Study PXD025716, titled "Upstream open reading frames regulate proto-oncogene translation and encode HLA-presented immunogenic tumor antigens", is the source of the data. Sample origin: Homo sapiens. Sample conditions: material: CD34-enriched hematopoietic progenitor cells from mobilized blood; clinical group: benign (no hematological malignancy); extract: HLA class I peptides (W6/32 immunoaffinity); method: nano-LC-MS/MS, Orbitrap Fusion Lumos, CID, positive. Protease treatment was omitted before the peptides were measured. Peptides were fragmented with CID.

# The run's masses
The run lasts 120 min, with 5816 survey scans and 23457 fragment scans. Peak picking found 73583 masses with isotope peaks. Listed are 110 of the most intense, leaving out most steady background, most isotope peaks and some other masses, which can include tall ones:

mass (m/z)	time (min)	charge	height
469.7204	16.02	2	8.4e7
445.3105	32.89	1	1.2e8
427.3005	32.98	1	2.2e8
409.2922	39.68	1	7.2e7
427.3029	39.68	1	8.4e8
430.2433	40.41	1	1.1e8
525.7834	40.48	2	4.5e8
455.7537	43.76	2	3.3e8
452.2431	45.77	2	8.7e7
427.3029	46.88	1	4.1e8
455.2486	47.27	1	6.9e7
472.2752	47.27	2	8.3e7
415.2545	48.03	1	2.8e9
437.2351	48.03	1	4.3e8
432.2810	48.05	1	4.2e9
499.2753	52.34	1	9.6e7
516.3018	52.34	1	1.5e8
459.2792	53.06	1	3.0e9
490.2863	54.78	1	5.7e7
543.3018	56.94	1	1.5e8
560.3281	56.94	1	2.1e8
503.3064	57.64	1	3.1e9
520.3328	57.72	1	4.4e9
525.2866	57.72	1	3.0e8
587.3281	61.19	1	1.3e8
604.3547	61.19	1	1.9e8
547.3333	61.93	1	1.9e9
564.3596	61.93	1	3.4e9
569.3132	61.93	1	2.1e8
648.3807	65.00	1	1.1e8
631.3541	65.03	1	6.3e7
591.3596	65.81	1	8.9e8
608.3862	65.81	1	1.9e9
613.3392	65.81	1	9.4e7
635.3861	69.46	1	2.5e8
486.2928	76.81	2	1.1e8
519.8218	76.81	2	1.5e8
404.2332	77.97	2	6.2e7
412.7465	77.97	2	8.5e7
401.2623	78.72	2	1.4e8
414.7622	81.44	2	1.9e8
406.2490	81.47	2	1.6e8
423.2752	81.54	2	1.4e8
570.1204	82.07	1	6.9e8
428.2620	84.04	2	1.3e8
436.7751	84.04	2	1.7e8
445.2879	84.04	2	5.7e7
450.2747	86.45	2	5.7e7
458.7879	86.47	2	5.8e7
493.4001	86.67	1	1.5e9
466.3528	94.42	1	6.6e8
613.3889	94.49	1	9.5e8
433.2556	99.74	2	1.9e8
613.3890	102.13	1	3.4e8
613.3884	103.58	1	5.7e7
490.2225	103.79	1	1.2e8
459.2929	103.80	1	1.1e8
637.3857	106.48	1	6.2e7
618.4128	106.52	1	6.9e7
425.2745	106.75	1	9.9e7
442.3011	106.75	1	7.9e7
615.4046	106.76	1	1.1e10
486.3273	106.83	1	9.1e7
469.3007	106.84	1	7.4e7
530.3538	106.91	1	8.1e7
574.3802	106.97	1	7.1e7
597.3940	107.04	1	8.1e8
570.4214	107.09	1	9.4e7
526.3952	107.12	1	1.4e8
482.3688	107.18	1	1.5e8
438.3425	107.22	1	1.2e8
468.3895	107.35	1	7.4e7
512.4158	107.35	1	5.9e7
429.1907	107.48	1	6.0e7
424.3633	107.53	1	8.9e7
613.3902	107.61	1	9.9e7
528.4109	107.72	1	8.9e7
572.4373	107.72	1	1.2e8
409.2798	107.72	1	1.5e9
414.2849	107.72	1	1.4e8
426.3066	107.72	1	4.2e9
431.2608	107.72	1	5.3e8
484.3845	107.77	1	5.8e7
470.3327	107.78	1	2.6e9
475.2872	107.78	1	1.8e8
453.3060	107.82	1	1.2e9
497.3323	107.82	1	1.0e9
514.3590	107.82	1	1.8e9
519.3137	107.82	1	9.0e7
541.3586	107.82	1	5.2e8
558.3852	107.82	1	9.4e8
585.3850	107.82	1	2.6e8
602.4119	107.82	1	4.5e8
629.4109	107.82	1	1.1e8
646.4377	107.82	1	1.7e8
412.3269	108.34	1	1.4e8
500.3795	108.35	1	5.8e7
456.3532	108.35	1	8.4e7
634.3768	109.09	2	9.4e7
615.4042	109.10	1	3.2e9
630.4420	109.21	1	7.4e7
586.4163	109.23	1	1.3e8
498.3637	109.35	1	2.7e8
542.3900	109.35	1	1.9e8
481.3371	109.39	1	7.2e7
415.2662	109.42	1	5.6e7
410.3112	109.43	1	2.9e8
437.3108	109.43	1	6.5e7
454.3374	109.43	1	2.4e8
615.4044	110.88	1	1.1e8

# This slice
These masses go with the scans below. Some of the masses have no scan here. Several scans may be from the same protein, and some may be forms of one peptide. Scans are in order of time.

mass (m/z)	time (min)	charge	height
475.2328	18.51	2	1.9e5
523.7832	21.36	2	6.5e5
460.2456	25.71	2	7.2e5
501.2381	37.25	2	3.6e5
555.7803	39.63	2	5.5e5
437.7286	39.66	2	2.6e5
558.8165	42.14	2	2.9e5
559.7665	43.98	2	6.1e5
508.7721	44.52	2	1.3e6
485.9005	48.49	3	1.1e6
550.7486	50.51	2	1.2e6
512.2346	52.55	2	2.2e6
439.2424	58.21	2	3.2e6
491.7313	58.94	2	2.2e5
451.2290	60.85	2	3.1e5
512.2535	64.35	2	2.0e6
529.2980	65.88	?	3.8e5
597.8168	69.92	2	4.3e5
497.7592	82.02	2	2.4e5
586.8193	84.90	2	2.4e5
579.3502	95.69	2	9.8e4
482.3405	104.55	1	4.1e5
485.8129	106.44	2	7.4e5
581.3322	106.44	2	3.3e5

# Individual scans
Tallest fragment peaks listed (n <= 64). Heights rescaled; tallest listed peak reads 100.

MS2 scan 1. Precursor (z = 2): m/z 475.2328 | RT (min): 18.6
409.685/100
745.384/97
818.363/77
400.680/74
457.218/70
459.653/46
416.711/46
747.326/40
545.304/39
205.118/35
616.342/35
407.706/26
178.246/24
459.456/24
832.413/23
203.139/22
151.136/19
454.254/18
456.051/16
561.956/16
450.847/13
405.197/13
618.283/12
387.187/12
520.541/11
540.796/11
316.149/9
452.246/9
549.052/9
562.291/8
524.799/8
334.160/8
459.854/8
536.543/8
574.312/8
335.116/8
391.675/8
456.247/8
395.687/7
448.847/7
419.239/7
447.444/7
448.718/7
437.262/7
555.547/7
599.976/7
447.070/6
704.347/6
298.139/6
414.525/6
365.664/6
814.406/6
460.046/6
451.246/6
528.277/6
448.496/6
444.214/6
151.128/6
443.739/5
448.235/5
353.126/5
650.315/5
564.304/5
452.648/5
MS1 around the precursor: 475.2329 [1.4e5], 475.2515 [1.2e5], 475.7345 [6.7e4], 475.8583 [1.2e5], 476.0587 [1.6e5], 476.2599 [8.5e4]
Leading candidate: SRDTGTEAL
P(correct): 90%
Interpreted peaks:
- y2 +AL, 203.139
- b6, 618.283
- b7 +E, 747.326
- b8 +A, 818.363
- b8^2, 409.685
- b8-H2O^2, 400.680

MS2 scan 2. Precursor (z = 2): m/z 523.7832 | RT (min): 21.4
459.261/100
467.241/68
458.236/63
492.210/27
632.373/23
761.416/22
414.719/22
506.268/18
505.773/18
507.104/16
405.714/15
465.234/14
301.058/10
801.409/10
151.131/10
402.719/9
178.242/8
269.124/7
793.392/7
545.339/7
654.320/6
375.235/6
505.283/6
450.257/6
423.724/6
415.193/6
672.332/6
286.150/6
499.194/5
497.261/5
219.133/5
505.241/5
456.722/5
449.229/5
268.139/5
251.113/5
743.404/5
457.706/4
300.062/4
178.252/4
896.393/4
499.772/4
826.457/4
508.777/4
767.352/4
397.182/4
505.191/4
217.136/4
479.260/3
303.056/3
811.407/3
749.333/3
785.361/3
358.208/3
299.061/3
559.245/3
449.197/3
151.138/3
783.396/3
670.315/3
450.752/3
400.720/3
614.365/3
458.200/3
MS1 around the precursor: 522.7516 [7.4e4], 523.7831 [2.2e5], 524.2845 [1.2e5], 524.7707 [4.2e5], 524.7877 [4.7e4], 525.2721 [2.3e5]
Leading candidate: ERESGLRSL
P(correct): 99%
Interpreted peaks:
- y2 +SL, 219.133
- y3 +R, 375.235
- y5 +GL, 545.339
- y6 +S, 632.373
- y7 +E, 761.416
- y8^2 +R, 459.261
- b2 +ER, 286.150
- b3 +E, 415.193
- b5 +SG, 559.245
- b6 +L, 672.332
- b7^2 +R, 414.719
- b8^2 +S, 458.236
- y3-NH3, 358.208
- y6-H2O, 614.365
- y7-H2O, 743.404
- y8-H2O^2, 450.257
- y8-NH3^2, 450.752
- b2-H2O, 268.139
- b2-NH3, 269.124
- b3-H2O, 397.182
- b6-H2O, 654.320
- b7-NH3, 811.407
- b7-H2O^2, 405.714
- b8-H2O^2, 449.229

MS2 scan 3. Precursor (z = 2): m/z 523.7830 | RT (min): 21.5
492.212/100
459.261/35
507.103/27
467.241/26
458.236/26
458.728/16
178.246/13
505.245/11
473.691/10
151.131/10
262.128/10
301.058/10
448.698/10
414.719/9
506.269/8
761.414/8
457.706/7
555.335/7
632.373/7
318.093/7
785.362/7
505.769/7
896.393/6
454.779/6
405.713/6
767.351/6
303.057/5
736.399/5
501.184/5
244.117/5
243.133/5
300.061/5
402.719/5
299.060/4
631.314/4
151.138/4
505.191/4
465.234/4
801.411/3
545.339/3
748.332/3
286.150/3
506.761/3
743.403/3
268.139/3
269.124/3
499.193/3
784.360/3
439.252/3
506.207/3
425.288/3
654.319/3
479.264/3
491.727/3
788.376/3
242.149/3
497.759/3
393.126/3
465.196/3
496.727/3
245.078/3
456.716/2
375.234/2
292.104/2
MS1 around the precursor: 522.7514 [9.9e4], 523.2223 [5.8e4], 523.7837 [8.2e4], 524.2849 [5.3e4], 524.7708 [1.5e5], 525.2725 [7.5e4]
The same precursor as scan 2 and at about the same time. Shared peaks include that scan's b2, b7^2, b8^2, y3, y5, y6, y7 and y8^2.
Leading candidate: ERESGLRSL
P(correct): 99%
Interpreted peaks:
- y3 +RSL, 375.234
- y5 +GL, 545.339
- y6 +S, 632.373
- y7 +E, 761.414
- y8^2 +R, 459.261
- b2 +ER, 286.150
- b7^2, 414.719
- b8^2 +S, 458.236
- y7-H2O, 743.403
- b2-H2O, 268.139
- b2-NH3, 269.124
- b6-H2O, 654.319
- b7-H2O^2, 405.713

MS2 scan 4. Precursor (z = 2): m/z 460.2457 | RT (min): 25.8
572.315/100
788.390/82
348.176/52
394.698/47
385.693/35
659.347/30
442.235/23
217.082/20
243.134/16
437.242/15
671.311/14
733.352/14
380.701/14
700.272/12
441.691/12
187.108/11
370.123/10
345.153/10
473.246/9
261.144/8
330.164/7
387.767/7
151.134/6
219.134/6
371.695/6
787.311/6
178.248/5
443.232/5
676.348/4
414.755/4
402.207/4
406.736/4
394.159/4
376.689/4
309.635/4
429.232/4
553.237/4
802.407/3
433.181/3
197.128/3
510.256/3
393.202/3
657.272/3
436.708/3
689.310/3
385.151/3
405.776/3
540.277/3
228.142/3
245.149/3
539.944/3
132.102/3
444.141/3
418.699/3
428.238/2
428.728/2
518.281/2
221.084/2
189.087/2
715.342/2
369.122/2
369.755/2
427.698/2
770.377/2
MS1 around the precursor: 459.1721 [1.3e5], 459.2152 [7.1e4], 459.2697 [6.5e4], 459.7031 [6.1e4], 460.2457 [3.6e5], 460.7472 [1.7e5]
Leading candidate: SRASAVSEL
P(correct): 99%
Interpreted peaks:
- y1 +L, 132.102
- y2 +E, 261.144
- y3 +S, 348.176
- y5 +AV, 518.281
- y7 +AS, 676.348
- b4, 402.207
- b5 +A, 473.246
- b6 +V, 572.315
- b7 +S, 659.347
- b8 +E, 788.390
- b8^2, 394.698
- y2-H2O, 243.134
- y3-H2O, 330.164
- y4-H2O, 429.232
- b8-H2O, 770.377
- b8-H2O^2, 385.693
- int. VS, 187.108
- int. SE-CO, 189.087
- int. SE, 217.082

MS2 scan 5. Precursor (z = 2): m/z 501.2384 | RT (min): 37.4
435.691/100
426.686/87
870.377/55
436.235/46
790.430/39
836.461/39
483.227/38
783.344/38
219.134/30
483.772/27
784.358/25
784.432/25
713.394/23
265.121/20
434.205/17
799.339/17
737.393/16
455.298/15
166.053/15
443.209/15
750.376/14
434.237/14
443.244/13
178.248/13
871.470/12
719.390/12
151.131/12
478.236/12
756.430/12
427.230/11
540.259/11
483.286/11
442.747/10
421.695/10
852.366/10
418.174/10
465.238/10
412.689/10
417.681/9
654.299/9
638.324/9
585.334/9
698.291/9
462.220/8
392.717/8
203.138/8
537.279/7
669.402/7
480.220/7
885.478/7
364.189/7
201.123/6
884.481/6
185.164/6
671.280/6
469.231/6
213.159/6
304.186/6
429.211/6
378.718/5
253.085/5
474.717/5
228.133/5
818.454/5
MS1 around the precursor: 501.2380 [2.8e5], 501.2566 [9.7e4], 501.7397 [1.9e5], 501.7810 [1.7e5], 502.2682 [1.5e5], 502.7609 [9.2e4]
Leading candidate: NHEVSMTAL
P(correct): 99%
Interpreted peaks:
- y2 +AL, 203.138
- y3 +T, 304.186
- y7, 750.376
- b4, 480.220
- b6 +SM, 698.291
- b7 +T, 799.339
- b8 +A, 870.377
- b8^2, 435.691
- b8-H2O, 852.366
- b8-H2O^2, 426.686

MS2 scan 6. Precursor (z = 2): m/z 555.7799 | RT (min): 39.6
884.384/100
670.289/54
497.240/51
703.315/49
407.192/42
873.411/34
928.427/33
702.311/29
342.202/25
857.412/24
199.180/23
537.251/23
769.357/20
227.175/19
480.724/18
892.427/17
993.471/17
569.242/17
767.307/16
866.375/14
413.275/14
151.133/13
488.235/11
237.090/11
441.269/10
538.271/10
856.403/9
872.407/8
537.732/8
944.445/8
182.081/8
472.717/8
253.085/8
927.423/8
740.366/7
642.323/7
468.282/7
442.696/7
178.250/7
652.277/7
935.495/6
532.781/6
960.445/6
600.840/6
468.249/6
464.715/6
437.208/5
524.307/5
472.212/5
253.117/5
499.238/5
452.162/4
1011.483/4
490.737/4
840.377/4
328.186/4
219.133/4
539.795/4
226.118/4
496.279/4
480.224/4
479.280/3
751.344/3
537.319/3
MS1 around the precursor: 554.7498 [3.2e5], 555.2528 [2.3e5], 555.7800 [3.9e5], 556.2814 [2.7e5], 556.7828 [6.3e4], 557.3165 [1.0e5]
Leading candidate: LLDKGM(ox)MSTV
P(correct): 80%
Alternatives: LLDKGMM(ox)STV 20%
The fragments leave the site open.
Interpreted peaks under the best match:
- y2 +TV, 219.133
- y4 +MS, 437.208
- y7 +KGM(ox), 769.357
- y8 +D, 884.384
- y8^2, 442.696
- y9^2 +L, 499.238
- b2 +LL, 227.175
- b3 +D, 342.202
- b8, 892.427
- b9 +T, 993.471
- b9^2, 497.240
- y7-H2O, 751.344
- y8-H2O, 866.375
- b9-H2O^2, 488.235
- a2, 199.180

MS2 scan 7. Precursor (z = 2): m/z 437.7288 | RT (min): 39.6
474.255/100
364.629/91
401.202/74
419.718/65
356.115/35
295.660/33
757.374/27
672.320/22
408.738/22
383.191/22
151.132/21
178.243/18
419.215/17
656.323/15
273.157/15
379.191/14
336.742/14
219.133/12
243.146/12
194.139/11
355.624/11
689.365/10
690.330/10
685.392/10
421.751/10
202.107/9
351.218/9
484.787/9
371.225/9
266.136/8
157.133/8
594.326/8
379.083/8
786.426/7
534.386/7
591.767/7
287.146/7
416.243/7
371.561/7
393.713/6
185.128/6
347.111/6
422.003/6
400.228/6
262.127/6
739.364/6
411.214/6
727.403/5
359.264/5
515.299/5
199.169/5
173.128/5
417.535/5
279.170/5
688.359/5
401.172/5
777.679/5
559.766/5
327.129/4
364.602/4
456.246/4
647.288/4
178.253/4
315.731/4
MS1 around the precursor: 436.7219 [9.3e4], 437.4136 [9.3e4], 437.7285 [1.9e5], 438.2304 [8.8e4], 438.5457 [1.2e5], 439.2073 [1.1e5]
Leading candidate: ALSEPSATV
P(correct): 99%
Interpreted peaks:
- y2 +TV, 219.133
- y5 +PSA, 474.255
- y7 +SE, 690.330
- b2 +AL, 185.128
- b4 +SE, 401.202
- b7 +PSA, 656.323
- b8 +T, 757.374
- y5-H2O, 456.246
- y7-H2O, 672.320
- b4-H2O, 383.191
- b8-H2O, 739.364
- a2, 157.133

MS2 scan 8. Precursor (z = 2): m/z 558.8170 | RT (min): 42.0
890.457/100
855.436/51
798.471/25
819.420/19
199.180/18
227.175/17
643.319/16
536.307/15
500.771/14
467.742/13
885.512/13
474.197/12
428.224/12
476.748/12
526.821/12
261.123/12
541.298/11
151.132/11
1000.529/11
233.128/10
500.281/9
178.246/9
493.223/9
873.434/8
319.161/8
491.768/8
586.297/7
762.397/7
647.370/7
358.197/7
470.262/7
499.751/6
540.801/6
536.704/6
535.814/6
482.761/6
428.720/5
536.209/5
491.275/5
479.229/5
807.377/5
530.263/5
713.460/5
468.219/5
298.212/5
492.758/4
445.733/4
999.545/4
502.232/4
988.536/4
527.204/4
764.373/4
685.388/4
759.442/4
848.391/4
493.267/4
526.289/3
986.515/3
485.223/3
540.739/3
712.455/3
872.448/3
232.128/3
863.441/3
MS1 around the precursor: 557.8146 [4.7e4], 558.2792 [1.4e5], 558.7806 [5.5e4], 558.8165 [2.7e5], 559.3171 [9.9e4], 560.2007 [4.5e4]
Leading candidate: LLAGDKSLSNV
P(correct): 99%
Interpreted peaks:
- y2 +NV, 232.128
- y3 +S, 319.161
- y6 +KSL, 647.370
- y7 +D, 762.397
- y8 +G, 819.420
- y9 +A, 890.457
- y9^2, 445.733
- b2 +LL, 227.175
- b3 +A, 298.212
- b5 +GD, 470.262
- b7 +KS, 685.388
- b8 +L, 798.471
- b9 +S, 885.512
- b10 +N, 999.545
- b10^2, 500.281
- y9-H2O, 872.448
- y9-NH3, 873.434
- y10-NH3, 986.515
- y10-H2O^2, 493.267
- b10-H2O^2, 491.275
- b10-NH3^2, 491.768
- a2, 199.180

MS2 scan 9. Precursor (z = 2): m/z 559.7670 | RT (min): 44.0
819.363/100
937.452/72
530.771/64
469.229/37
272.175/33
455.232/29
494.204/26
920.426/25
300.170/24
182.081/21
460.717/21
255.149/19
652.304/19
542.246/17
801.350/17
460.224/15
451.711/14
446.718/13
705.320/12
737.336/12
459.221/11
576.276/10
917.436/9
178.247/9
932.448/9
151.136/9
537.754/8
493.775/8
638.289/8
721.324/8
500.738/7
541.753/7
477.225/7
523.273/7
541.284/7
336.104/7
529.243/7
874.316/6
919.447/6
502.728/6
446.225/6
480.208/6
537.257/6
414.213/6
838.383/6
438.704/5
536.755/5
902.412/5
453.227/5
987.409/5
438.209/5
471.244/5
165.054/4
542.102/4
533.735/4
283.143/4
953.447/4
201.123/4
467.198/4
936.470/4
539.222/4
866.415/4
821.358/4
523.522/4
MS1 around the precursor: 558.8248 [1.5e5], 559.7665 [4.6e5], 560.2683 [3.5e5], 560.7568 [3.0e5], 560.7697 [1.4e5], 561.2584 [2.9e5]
Leading candidate: WLNEGHTVY
P(correct): 99%
Interpreted peaks:
- y1 +Y, 182.081
- y5, 576.276
- y6 +E, 705.320
- y7 +N, 819.363
- y8 +L, 932.448
- b2 +WL, 300.170
- b3 +N, 414.213
- b6 +EGH, 737.336
- b7 +T, 838.383
- b8 +V, 937.452
- b8^2, 469.229
- y7-H2O, 801.350
- b7-NH3, 821.358
- b8-H2O, 919.447
- b8-NH3, 920.426
- b8-H2O^2, 460.224
- b8-NH3^2, 460.717
- a2, 272.175
- int. TV, 201.123

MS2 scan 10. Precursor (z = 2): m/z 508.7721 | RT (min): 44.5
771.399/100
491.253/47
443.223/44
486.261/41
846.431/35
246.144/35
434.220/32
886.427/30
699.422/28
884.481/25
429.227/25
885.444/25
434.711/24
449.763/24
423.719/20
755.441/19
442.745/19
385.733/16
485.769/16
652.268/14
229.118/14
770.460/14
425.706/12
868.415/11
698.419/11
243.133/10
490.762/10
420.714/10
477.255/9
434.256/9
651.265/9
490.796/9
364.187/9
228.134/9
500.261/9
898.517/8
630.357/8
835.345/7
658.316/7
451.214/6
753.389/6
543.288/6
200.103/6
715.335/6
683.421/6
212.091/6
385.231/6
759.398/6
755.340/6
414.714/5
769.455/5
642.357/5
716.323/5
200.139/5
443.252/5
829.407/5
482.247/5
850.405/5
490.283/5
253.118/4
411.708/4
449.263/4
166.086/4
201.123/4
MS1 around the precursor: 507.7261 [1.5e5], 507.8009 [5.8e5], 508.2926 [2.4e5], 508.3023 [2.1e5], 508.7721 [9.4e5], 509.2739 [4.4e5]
Leading candidate: GLSERDINL
P(correct): 99%
Interpreted peaks:
- y2 +NL, 246.144
- y5 +RDI, 630.357
- y6 +E, 759.398
- y7 +S, 846.431
- y7^2, 423.719
- b5, 543.288
- b6 +D, 658.316
- b7 +I, 771.399
- b8 +N, 885.444
- b8^2, 443.223
- y2-H2O, 228.134
- y2-NH3, 229.118
- y7-NH3, 829.407
- y7-H2O^2, 414.714
- b7-H2O, 753.389
- b8-NH3, 868.415
- b8-H2O^2, 434.220
- b8-NH3^2, 434.711
- p-NH3^2, 500.261
- int. LS, 201.123

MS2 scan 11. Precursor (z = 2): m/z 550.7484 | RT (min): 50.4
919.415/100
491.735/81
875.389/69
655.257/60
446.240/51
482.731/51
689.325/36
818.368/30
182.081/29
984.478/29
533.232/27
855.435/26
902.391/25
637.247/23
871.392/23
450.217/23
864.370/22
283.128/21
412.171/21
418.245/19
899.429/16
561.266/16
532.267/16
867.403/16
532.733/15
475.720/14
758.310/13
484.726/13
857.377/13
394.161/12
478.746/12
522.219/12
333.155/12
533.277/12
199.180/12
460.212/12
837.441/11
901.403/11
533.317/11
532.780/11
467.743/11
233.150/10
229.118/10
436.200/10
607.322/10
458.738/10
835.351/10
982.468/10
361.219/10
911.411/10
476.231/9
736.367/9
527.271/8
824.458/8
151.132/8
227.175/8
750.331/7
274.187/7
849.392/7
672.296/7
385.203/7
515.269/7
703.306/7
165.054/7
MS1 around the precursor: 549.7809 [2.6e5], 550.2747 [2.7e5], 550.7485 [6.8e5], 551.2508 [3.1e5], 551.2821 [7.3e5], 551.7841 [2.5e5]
Leading candidate: FANIDQETY
P(correct): 99%
Interpreted peaks:
- y1 +Y, 182.081
- y2 +T, 283.128
- y3 +E, 412.171
- y5 +DQ, 655.257
- b3 +FAN, 333.155
- b4 +I, 446.240
- b5 +D, 561.266
- b6 +Q, 689.325
- b7 +E, 818.368
- b8 +T, 919.415
- y3-H2O, 394.161
- y4-H2O, 522.219
- y5-H2O, 637.247
- y6-H2O, 750.331
- y7-H2O, 864.370
- b6-NH3, 672.296
- b8-H2O, 901.403
- b8-NH3, 902.391
- a4, 418.245
- int. ID, 229.118
Probably co-isolated: SLYEM(ox)VSRV, charge 2, m/z 550.28; its peaks: y2 274.187, y3 361.219, y5 607.322, y6 736.367, y7 899.429, b8 982.468

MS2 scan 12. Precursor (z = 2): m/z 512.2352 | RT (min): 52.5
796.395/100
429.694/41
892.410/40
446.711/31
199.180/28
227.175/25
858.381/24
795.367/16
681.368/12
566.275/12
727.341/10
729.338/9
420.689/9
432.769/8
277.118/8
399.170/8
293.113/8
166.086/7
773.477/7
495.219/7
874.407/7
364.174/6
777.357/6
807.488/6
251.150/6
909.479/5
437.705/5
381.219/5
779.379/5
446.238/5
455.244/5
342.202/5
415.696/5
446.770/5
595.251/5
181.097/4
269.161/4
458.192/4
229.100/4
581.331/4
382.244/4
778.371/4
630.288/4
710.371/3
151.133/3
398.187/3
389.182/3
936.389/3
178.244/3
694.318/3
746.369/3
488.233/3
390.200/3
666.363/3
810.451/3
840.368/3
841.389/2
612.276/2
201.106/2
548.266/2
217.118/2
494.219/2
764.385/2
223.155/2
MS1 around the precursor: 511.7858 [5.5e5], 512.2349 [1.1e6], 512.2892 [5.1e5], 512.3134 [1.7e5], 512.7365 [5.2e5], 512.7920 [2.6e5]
Leading candidate: MPTVHYEF
P(correct): 99%
Interpreted peaks:
- y1 +F, 166.086
- y3 +YE, 458.192
- y4 +H, 595.251
- y5 +V, 694.318
- y6 +T, 795.367
- y6^2, 398.187
- y7^2 +P, 446.711
- b2 +MP, 229.100
- b5 +TVH, 566.275
- b6 +Y, 729.338
- b7 +E, 858.381
- b7^2, 429.694
- y2-H2O, 277.118
- y6-H2O, 777.357
- y6-H2O^2, 389.182
- y7-H2O, 874.407
- y7-H2O^2, 437.705
- b5-H2O, 548.266
- b7-H2O, 840.368
- b7-H2O^2, 420.689
- a2, 201.106
- int. YE, 293.113
- int. PTVHYE, 727.341
Probably co-isolated: ILDGNQLHI, charge 2, m/z 511.79; its peaks: b2 227.175, y2 269.161, b3 342.202, y3 382.244, y6 681.368, y7 796.395, y8 909.479

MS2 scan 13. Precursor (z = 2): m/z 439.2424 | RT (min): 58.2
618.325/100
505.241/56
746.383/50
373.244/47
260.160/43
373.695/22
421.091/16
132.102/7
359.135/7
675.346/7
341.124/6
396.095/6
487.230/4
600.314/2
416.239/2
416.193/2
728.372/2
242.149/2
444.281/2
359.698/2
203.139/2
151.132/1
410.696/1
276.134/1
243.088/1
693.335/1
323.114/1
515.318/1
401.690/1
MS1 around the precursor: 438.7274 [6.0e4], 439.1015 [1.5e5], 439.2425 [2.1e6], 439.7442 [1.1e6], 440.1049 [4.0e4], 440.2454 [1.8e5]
Leading candidate: FQSAAIGAL
P(correct): 95%
Interpreted peaks:
- y1 +L, 132.102
- y2 +A, 203.139
- y3 +G, 260.160
- y4 +I, 373.244
- y5 +A, 444.281
- y6 +A, 515.318
- b2 +FQ, 276.134
- b5 +SAA, 505.241
- b6 +I, 618.325
- b7 +G, 675.346
- b8 +A, 746.383
- y3-H2O, 242.149
- b4-H2O, 416.193
- b5-H2O, 487.230
- b6-H2O, 600.314
- b8-H2O, 728.372

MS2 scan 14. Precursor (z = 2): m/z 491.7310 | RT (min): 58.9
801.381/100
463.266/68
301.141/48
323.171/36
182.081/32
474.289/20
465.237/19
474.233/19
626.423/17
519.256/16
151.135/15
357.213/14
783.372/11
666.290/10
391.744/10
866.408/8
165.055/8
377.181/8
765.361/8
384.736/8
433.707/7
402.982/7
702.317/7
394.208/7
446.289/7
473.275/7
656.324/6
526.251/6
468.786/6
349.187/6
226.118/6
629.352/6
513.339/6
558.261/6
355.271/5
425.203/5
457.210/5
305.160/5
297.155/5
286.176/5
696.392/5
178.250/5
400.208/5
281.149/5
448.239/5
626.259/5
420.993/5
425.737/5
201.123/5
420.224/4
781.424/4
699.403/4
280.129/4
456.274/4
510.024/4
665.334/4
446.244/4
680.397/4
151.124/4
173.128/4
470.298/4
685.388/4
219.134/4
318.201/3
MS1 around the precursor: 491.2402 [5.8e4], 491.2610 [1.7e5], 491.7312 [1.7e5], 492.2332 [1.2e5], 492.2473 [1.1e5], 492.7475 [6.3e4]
Leading candidate: LPDMTGSVY
P(correct): 99%
Interpreted peaks:
- y1 +Y, 182.081
- y2 +V, 281.149
- y4 +GS, 425.203
- y5 +T, 526.251
- b4, 457.210
- b5 +T, 558.261
- b7 +GS, 702.317
- b8 +V, 801.381
- b8-H2O, 783.372

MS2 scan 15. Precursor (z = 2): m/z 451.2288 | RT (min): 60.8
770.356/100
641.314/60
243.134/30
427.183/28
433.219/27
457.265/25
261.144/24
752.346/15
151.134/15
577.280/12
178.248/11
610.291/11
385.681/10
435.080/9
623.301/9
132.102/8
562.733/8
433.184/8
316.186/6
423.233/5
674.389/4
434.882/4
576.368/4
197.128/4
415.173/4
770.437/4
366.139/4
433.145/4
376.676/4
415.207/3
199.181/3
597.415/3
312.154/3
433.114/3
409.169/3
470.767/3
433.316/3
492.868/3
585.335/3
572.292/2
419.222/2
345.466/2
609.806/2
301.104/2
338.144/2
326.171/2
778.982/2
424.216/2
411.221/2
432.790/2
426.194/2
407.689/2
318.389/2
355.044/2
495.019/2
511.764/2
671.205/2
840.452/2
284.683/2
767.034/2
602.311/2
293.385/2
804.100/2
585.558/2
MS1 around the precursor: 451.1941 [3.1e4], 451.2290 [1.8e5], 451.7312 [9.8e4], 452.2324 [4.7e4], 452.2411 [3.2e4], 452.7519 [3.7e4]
Leading candidate: ELSDPVEL
P(correct): 98%
Interpreted peaks:
- y1 +L, 132.102
- y2 +E, 261.144
- y4 +PV, 457.265
- y5 +D, 572.292
- b2 +EL, 243.134
- b6, 641.314
- b7 +E, 770.356
- b3-H2O, 312.154
- b4-H2O, 427.183
- b6-H2O, 623.301
- b7-H2O, 752.346
- int. PV, 197.128
- int. PVE, 326.171

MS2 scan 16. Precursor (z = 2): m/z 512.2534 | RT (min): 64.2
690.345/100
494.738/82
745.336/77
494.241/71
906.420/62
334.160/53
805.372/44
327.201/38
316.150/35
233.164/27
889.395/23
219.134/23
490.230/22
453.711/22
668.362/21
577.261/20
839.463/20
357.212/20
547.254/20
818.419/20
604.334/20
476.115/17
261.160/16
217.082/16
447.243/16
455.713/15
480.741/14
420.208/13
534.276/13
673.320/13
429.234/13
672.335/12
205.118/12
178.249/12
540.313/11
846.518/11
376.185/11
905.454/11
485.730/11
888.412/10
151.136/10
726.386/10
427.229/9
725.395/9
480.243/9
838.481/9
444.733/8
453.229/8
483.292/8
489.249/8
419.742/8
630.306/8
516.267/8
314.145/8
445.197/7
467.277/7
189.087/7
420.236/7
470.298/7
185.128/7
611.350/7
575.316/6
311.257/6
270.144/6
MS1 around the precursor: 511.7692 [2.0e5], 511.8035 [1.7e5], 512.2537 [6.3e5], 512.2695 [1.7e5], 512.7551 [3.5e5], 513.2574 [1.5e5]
Leading candidate: FLDNSLDTV
P(correct): 99%
Interpreted peaks:
- y2 +TV, 219.134
- y3 +D, 334.160
- y4 +L, 447.243
- y5 +S, 534.276
- b2 +FL, 261.160
- b3 +D, 376.185
- b4 +N, 490.230
- b5 +S, 577.261
- b6 +L, 690.345
- b7 +D, 805.372
- b8 +T, 906.420
- y3-H2O, 316.150
- y4-H2O, 429.234
- y5-H2O, 516.267
- y6-H2O, 630.306
- y7-H2O, 745.336
- b6-H2O, 672.335
- b6-NH3, 673.320
- b8-H2O, 888.412
- b8-NH3, 889.395
- a2, 233.164
- int. DT-CO, 189.087
- int. DT, 217.082

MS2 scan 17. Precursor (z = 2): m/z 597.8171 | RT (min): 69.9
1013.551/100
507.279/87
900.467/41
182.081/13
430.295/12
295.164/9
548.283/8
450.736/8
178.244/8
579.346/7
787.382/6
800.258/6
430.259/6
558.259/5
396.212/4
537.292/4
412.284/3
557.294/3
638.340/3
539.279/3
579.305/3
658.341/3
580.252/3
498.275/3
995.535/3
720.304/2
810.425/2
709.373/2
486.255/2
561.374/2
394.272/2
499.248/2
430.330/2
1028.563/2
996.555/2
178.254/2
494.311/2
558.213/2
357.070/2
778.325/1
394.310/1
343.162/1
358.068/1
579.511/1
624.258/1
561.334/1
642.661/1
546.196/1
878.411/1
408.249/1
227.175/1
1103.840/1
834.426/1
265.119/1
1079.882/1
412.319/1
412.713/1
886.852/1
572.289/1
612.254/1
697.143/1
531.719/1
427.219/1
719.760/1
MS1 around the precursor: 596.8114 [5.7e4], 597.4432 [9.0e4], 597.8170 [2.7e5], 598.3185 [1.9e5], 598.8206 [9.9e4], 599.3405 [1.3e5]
Leading candidate: SPSLTATEIIY
P(correct): 99%
Interpreted peaks:
- y1 +Y, 182.081
- y2 +I, 295.164
- y3 +I, 408.249
- y4 +E, 537.292
- y5 +T, 638.340
- y6 +A, 709.373
- y7 +T, 810.425
- b5, 486.255
- b6 +A, 557.294
- b7 +T, 658.341
- b8 +E, 787.382
- b9 +I, 900.467
- b10 +I, 1013.551
- b6-H2O, 539.279
- b10-H2O, 995.535
- int. II, 227.175

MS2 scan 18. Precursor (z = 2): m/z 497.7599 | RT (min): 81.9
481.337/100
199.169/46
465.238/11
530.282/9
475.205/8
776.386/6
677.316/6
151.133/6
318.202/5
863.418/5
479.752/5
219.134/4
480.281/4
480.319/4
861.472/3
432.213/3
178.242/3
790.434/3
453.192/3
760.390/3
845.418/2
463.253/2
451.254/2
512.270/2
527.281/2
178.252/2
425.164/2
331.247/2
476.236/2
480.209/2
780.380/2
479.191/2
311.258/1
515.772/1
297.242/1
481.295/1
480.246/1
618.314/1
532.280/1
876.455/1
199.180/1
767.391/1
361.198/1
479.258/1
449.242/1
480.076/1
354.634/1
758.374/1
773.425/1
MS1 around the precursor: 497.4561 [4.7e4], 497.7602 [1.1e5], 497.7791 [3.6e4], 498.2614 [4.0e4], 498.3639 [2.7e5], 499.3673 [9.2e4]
Leading candidate: TLSDIM(ox)VSL
P(correct): 99%
Interpreted peaks:
- y2 +SL, 219.134
- y3 +V, 318.202
- y4 +M(ox), 465.238
- y7 +SDI, 780.380
- b5, 530.282
- b6 +M(ox), 677.316
- b7 +V, 776.386
- b8 +S, 863.418
- b5-H2O, 512.270
- b7-H2O, 758.374

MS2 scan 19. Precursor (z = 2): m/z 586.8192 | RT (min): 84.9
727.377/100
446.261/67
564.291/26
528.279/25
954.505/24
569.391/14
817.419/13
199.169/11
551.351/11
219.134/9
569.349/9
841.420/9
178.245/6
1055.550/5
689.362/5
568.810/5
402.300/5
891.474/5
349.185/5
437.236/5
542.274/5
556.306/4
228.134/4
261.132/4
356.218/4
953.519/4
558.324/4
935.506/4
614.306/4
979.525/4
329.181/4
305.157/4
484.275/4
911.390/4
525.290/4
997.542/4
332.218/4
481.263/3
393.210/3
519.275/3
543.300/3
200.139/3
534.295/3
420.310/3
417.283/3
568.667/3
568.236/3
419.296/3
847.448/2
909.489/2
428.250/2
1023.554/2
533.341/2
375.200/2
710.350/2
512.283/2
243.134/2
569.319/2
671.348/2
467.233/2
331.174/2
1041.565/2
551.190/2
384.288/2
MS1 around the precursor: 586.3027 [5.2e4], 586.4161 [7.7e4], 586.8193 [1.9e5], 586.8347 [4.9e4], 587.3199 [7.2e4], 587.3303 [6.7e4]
Leading candidate: ELIQGWNITV
P(correct): 99%
Interpreted peaks:
- y2 +TV, 219.134
- y3 +I, 332.218
- y4 +N, 446.261
- y6 +GW, 689.362
- y7 +Q, 817.419
- b2 +EL, 243.134
- b3 +I, 356.218
- b4 +Q, 484.275
- b6 +GW, 727.377
- b7 +N, 841.420
- b8 +I, 954.505
- b9 +T, 1055.550
- y4-H2O, 428.250
- y6-H2O, 671.348
- b6-NH3, 710.350
- int. NI-CO, 200.139
- int. NI, 228.134
- int. NIT, 329.181

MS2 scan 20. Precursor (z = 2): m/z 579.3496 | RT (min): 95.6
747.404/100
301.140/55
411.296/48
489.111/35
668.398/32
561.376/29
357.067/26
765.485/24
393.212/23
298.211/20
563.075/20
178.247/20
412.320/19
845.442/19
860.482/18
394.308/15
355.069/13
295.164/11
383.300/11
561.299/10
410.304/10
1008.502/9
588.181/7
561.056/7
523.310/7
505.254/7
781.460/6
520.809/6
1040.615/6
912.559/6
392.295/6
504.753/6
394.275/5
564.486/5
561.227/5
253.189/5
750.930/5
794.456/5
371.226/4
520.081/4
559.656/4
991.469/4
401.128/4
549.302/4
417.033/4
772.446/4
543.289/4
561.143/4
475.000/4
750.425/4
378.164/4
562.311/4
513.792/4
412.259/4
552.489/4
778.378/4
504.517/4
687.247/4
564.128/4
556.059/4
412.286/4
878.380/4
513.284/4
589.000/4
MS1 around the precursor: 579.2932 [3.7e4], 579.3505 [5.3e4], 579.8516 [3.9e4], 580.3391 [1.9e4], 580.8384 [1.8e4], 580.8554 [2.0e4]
Leading candidate: ALLLPTGVFQV
P(correct): 99%
Interpreted peaks:
- y3 +FQV, 393.212
- y5 +GV, 549.302
- y7 +PT, 747.404
- y8 +L, 860.482
- b3 +ALL, 298.211
- b4 +L, 411.296
- b8, 765.485
- b9 +F, 912.559
- b10 +Q, 1040.615
- a4, 383.300

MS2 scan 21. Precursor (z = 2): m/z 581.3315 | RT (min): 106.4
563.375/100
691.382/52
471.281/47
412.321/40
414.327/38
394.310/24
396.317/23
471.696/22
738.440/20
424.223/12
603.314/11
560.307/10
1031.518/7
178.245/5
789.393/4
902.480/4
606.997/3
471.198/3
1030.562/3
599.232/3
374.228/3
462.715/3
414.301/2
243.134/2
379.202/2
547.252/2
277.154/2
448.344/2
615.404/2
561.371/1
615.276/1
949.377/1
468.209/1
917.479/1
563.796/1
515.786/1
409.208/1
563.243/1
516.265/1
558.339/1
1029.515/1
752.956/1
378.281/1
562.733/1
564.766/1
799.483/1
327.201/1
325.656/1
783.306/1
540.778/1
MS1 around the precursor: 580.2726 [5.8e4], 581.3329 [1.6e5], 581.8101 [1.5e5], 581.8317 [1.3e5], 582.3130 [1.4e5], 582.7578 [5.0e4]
Leading candidate: YLFPGIPELL
P(correct): 99%
Interpreted peaks:
- y3 +ELL, 374.228
- y4 +P, 471.281
- y7 +PGI, 738.440
- b2 +YL, 277.154
- b3 +F, 424.223
- b6 +PGI, 691.382
- b8 +PE, 917.479
- b9 +L, 1030.562

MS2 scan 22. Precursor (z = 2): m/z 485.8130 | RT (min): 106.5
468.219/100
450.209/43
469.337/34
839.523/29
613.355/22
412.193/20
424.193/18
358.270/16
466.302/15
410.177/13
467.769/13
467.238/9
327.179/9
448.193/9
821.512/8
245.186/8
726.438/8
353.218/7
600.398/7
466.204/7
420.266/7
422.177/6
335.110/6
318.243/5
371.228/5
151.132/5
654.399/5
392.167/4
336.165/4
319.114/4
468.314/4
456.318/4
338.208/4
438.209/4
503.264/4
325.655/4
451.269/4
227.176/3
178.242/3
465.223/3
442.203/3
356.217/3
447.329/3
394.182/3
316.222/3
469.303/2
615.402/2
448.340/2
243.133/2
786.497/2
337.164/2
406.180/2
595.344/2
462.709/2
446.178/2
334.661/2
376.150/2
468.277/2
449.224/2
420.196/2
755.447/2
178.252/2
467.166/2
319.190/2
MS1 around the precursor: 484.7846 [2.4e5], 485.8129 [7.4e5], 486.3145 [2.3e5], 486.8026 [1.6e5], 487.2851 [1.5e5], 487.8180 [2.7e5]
Leading candidate: ALSVIELLL
P(correct): 75%
Alternatives: EIKLEILL 20%
The evidence is split between these peptides.
Interpreted peaks under the best match:
- y2 +LL, 245.186
- y3 +L, 358.270
- y5 +IE, 600.398
- y7 +SV, 786.497
- b4, 371.228
- b6 +IE, 613.355
- b7 +L, 726.438
- b8 +L, 839.523
- y2-H2O, 227.176
- y4-H2O, 469.303
- b4-H2O, 353.218
- b5-H2O, 466.302
- b6-H2O, 595.344
- b8-H2O, 821.512
- int. IEL-H2O, 338.208
- int. IEL, 356.217

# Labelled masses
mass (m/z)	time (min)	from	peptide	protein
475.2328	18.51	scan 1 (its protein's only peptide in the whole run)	SRDTGTEAL	PRRC2A (rests on one peptide)
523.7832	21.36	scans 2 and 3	ERESGLRSL	WDR41
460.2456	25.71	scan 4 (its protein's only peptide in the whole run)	SRASAVSEL	THRAP3 (rests on one peptide)
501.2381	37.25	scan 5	NHEVSMTAL	BRF1
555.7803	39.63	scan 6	LLDKGM(ox)MSTV (site uncertain)	ECPAS
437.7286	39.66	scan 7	ALSEPSATV	A1BG
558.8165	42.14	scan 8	LLAGDKSLSNV	LTA4H
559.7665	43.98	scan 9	WLNEGHTVY	LTA4H
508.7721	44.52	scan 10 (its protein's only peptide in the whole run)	GLSERDINL	PCBD1 (rests on one peptide)
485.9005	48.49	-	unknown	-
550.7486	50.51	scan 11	FANIDQETY	PTK2B
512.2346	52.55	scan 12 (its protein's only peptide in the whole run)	MPTVHYEF	ACTL6A (rests on one peptide)
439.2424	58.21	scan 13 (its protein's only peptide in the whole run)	FQSAAIGAL	H3-3A (or a close relative) (rests on one peptide)
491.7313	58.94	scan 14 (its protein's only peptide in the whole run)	LPDMTGSVY	UBAP2 (rests on one peptide)
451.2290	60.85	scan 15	ELSDPVEL	A1BG
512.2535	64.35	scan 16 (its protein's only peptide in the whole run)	FLDNSLDTV	SPART (rests on one peptide)
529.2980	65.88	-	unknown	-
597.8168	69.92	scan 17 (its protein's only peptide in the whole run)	SPSLTATEIIY	CEACAM1 (rests on one peptide)
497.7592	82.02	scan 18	TLSDIM(ox)VSL	TEX10
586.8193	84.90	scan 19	ELIQGWNITV	PTK2B
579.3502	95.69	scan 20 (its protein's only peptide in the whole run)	ALLLPTGVFQV	PHF11 (rests on one peptide)
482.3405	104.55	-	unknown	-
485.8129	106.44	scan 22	ALSVIELLL (uncertain)	ECPAS, if the peptide is right
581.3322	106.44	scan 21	YLFPGIPELL	FLAD1

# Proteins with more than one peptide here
- Scans 7 and 15: 2 peptides of Alpha-1B-glycoprotein (A1BG, P04217). These scans cover residues 191-199 and 483-490 of its 495 residues.
- Scans 8 and 9: 2 peptides of Leukotriene A-4 hydrolase (LTA4H, P09960). These scans cover residues 283-293 and 316-324 of its 611 residues.
- Scans 11 and 19: 2 peptides of Protein-tyrosine kinase 2-beta (PTK2B, Q14289). These scans cover residues 257-265 and 268-277 of its 1009 residues.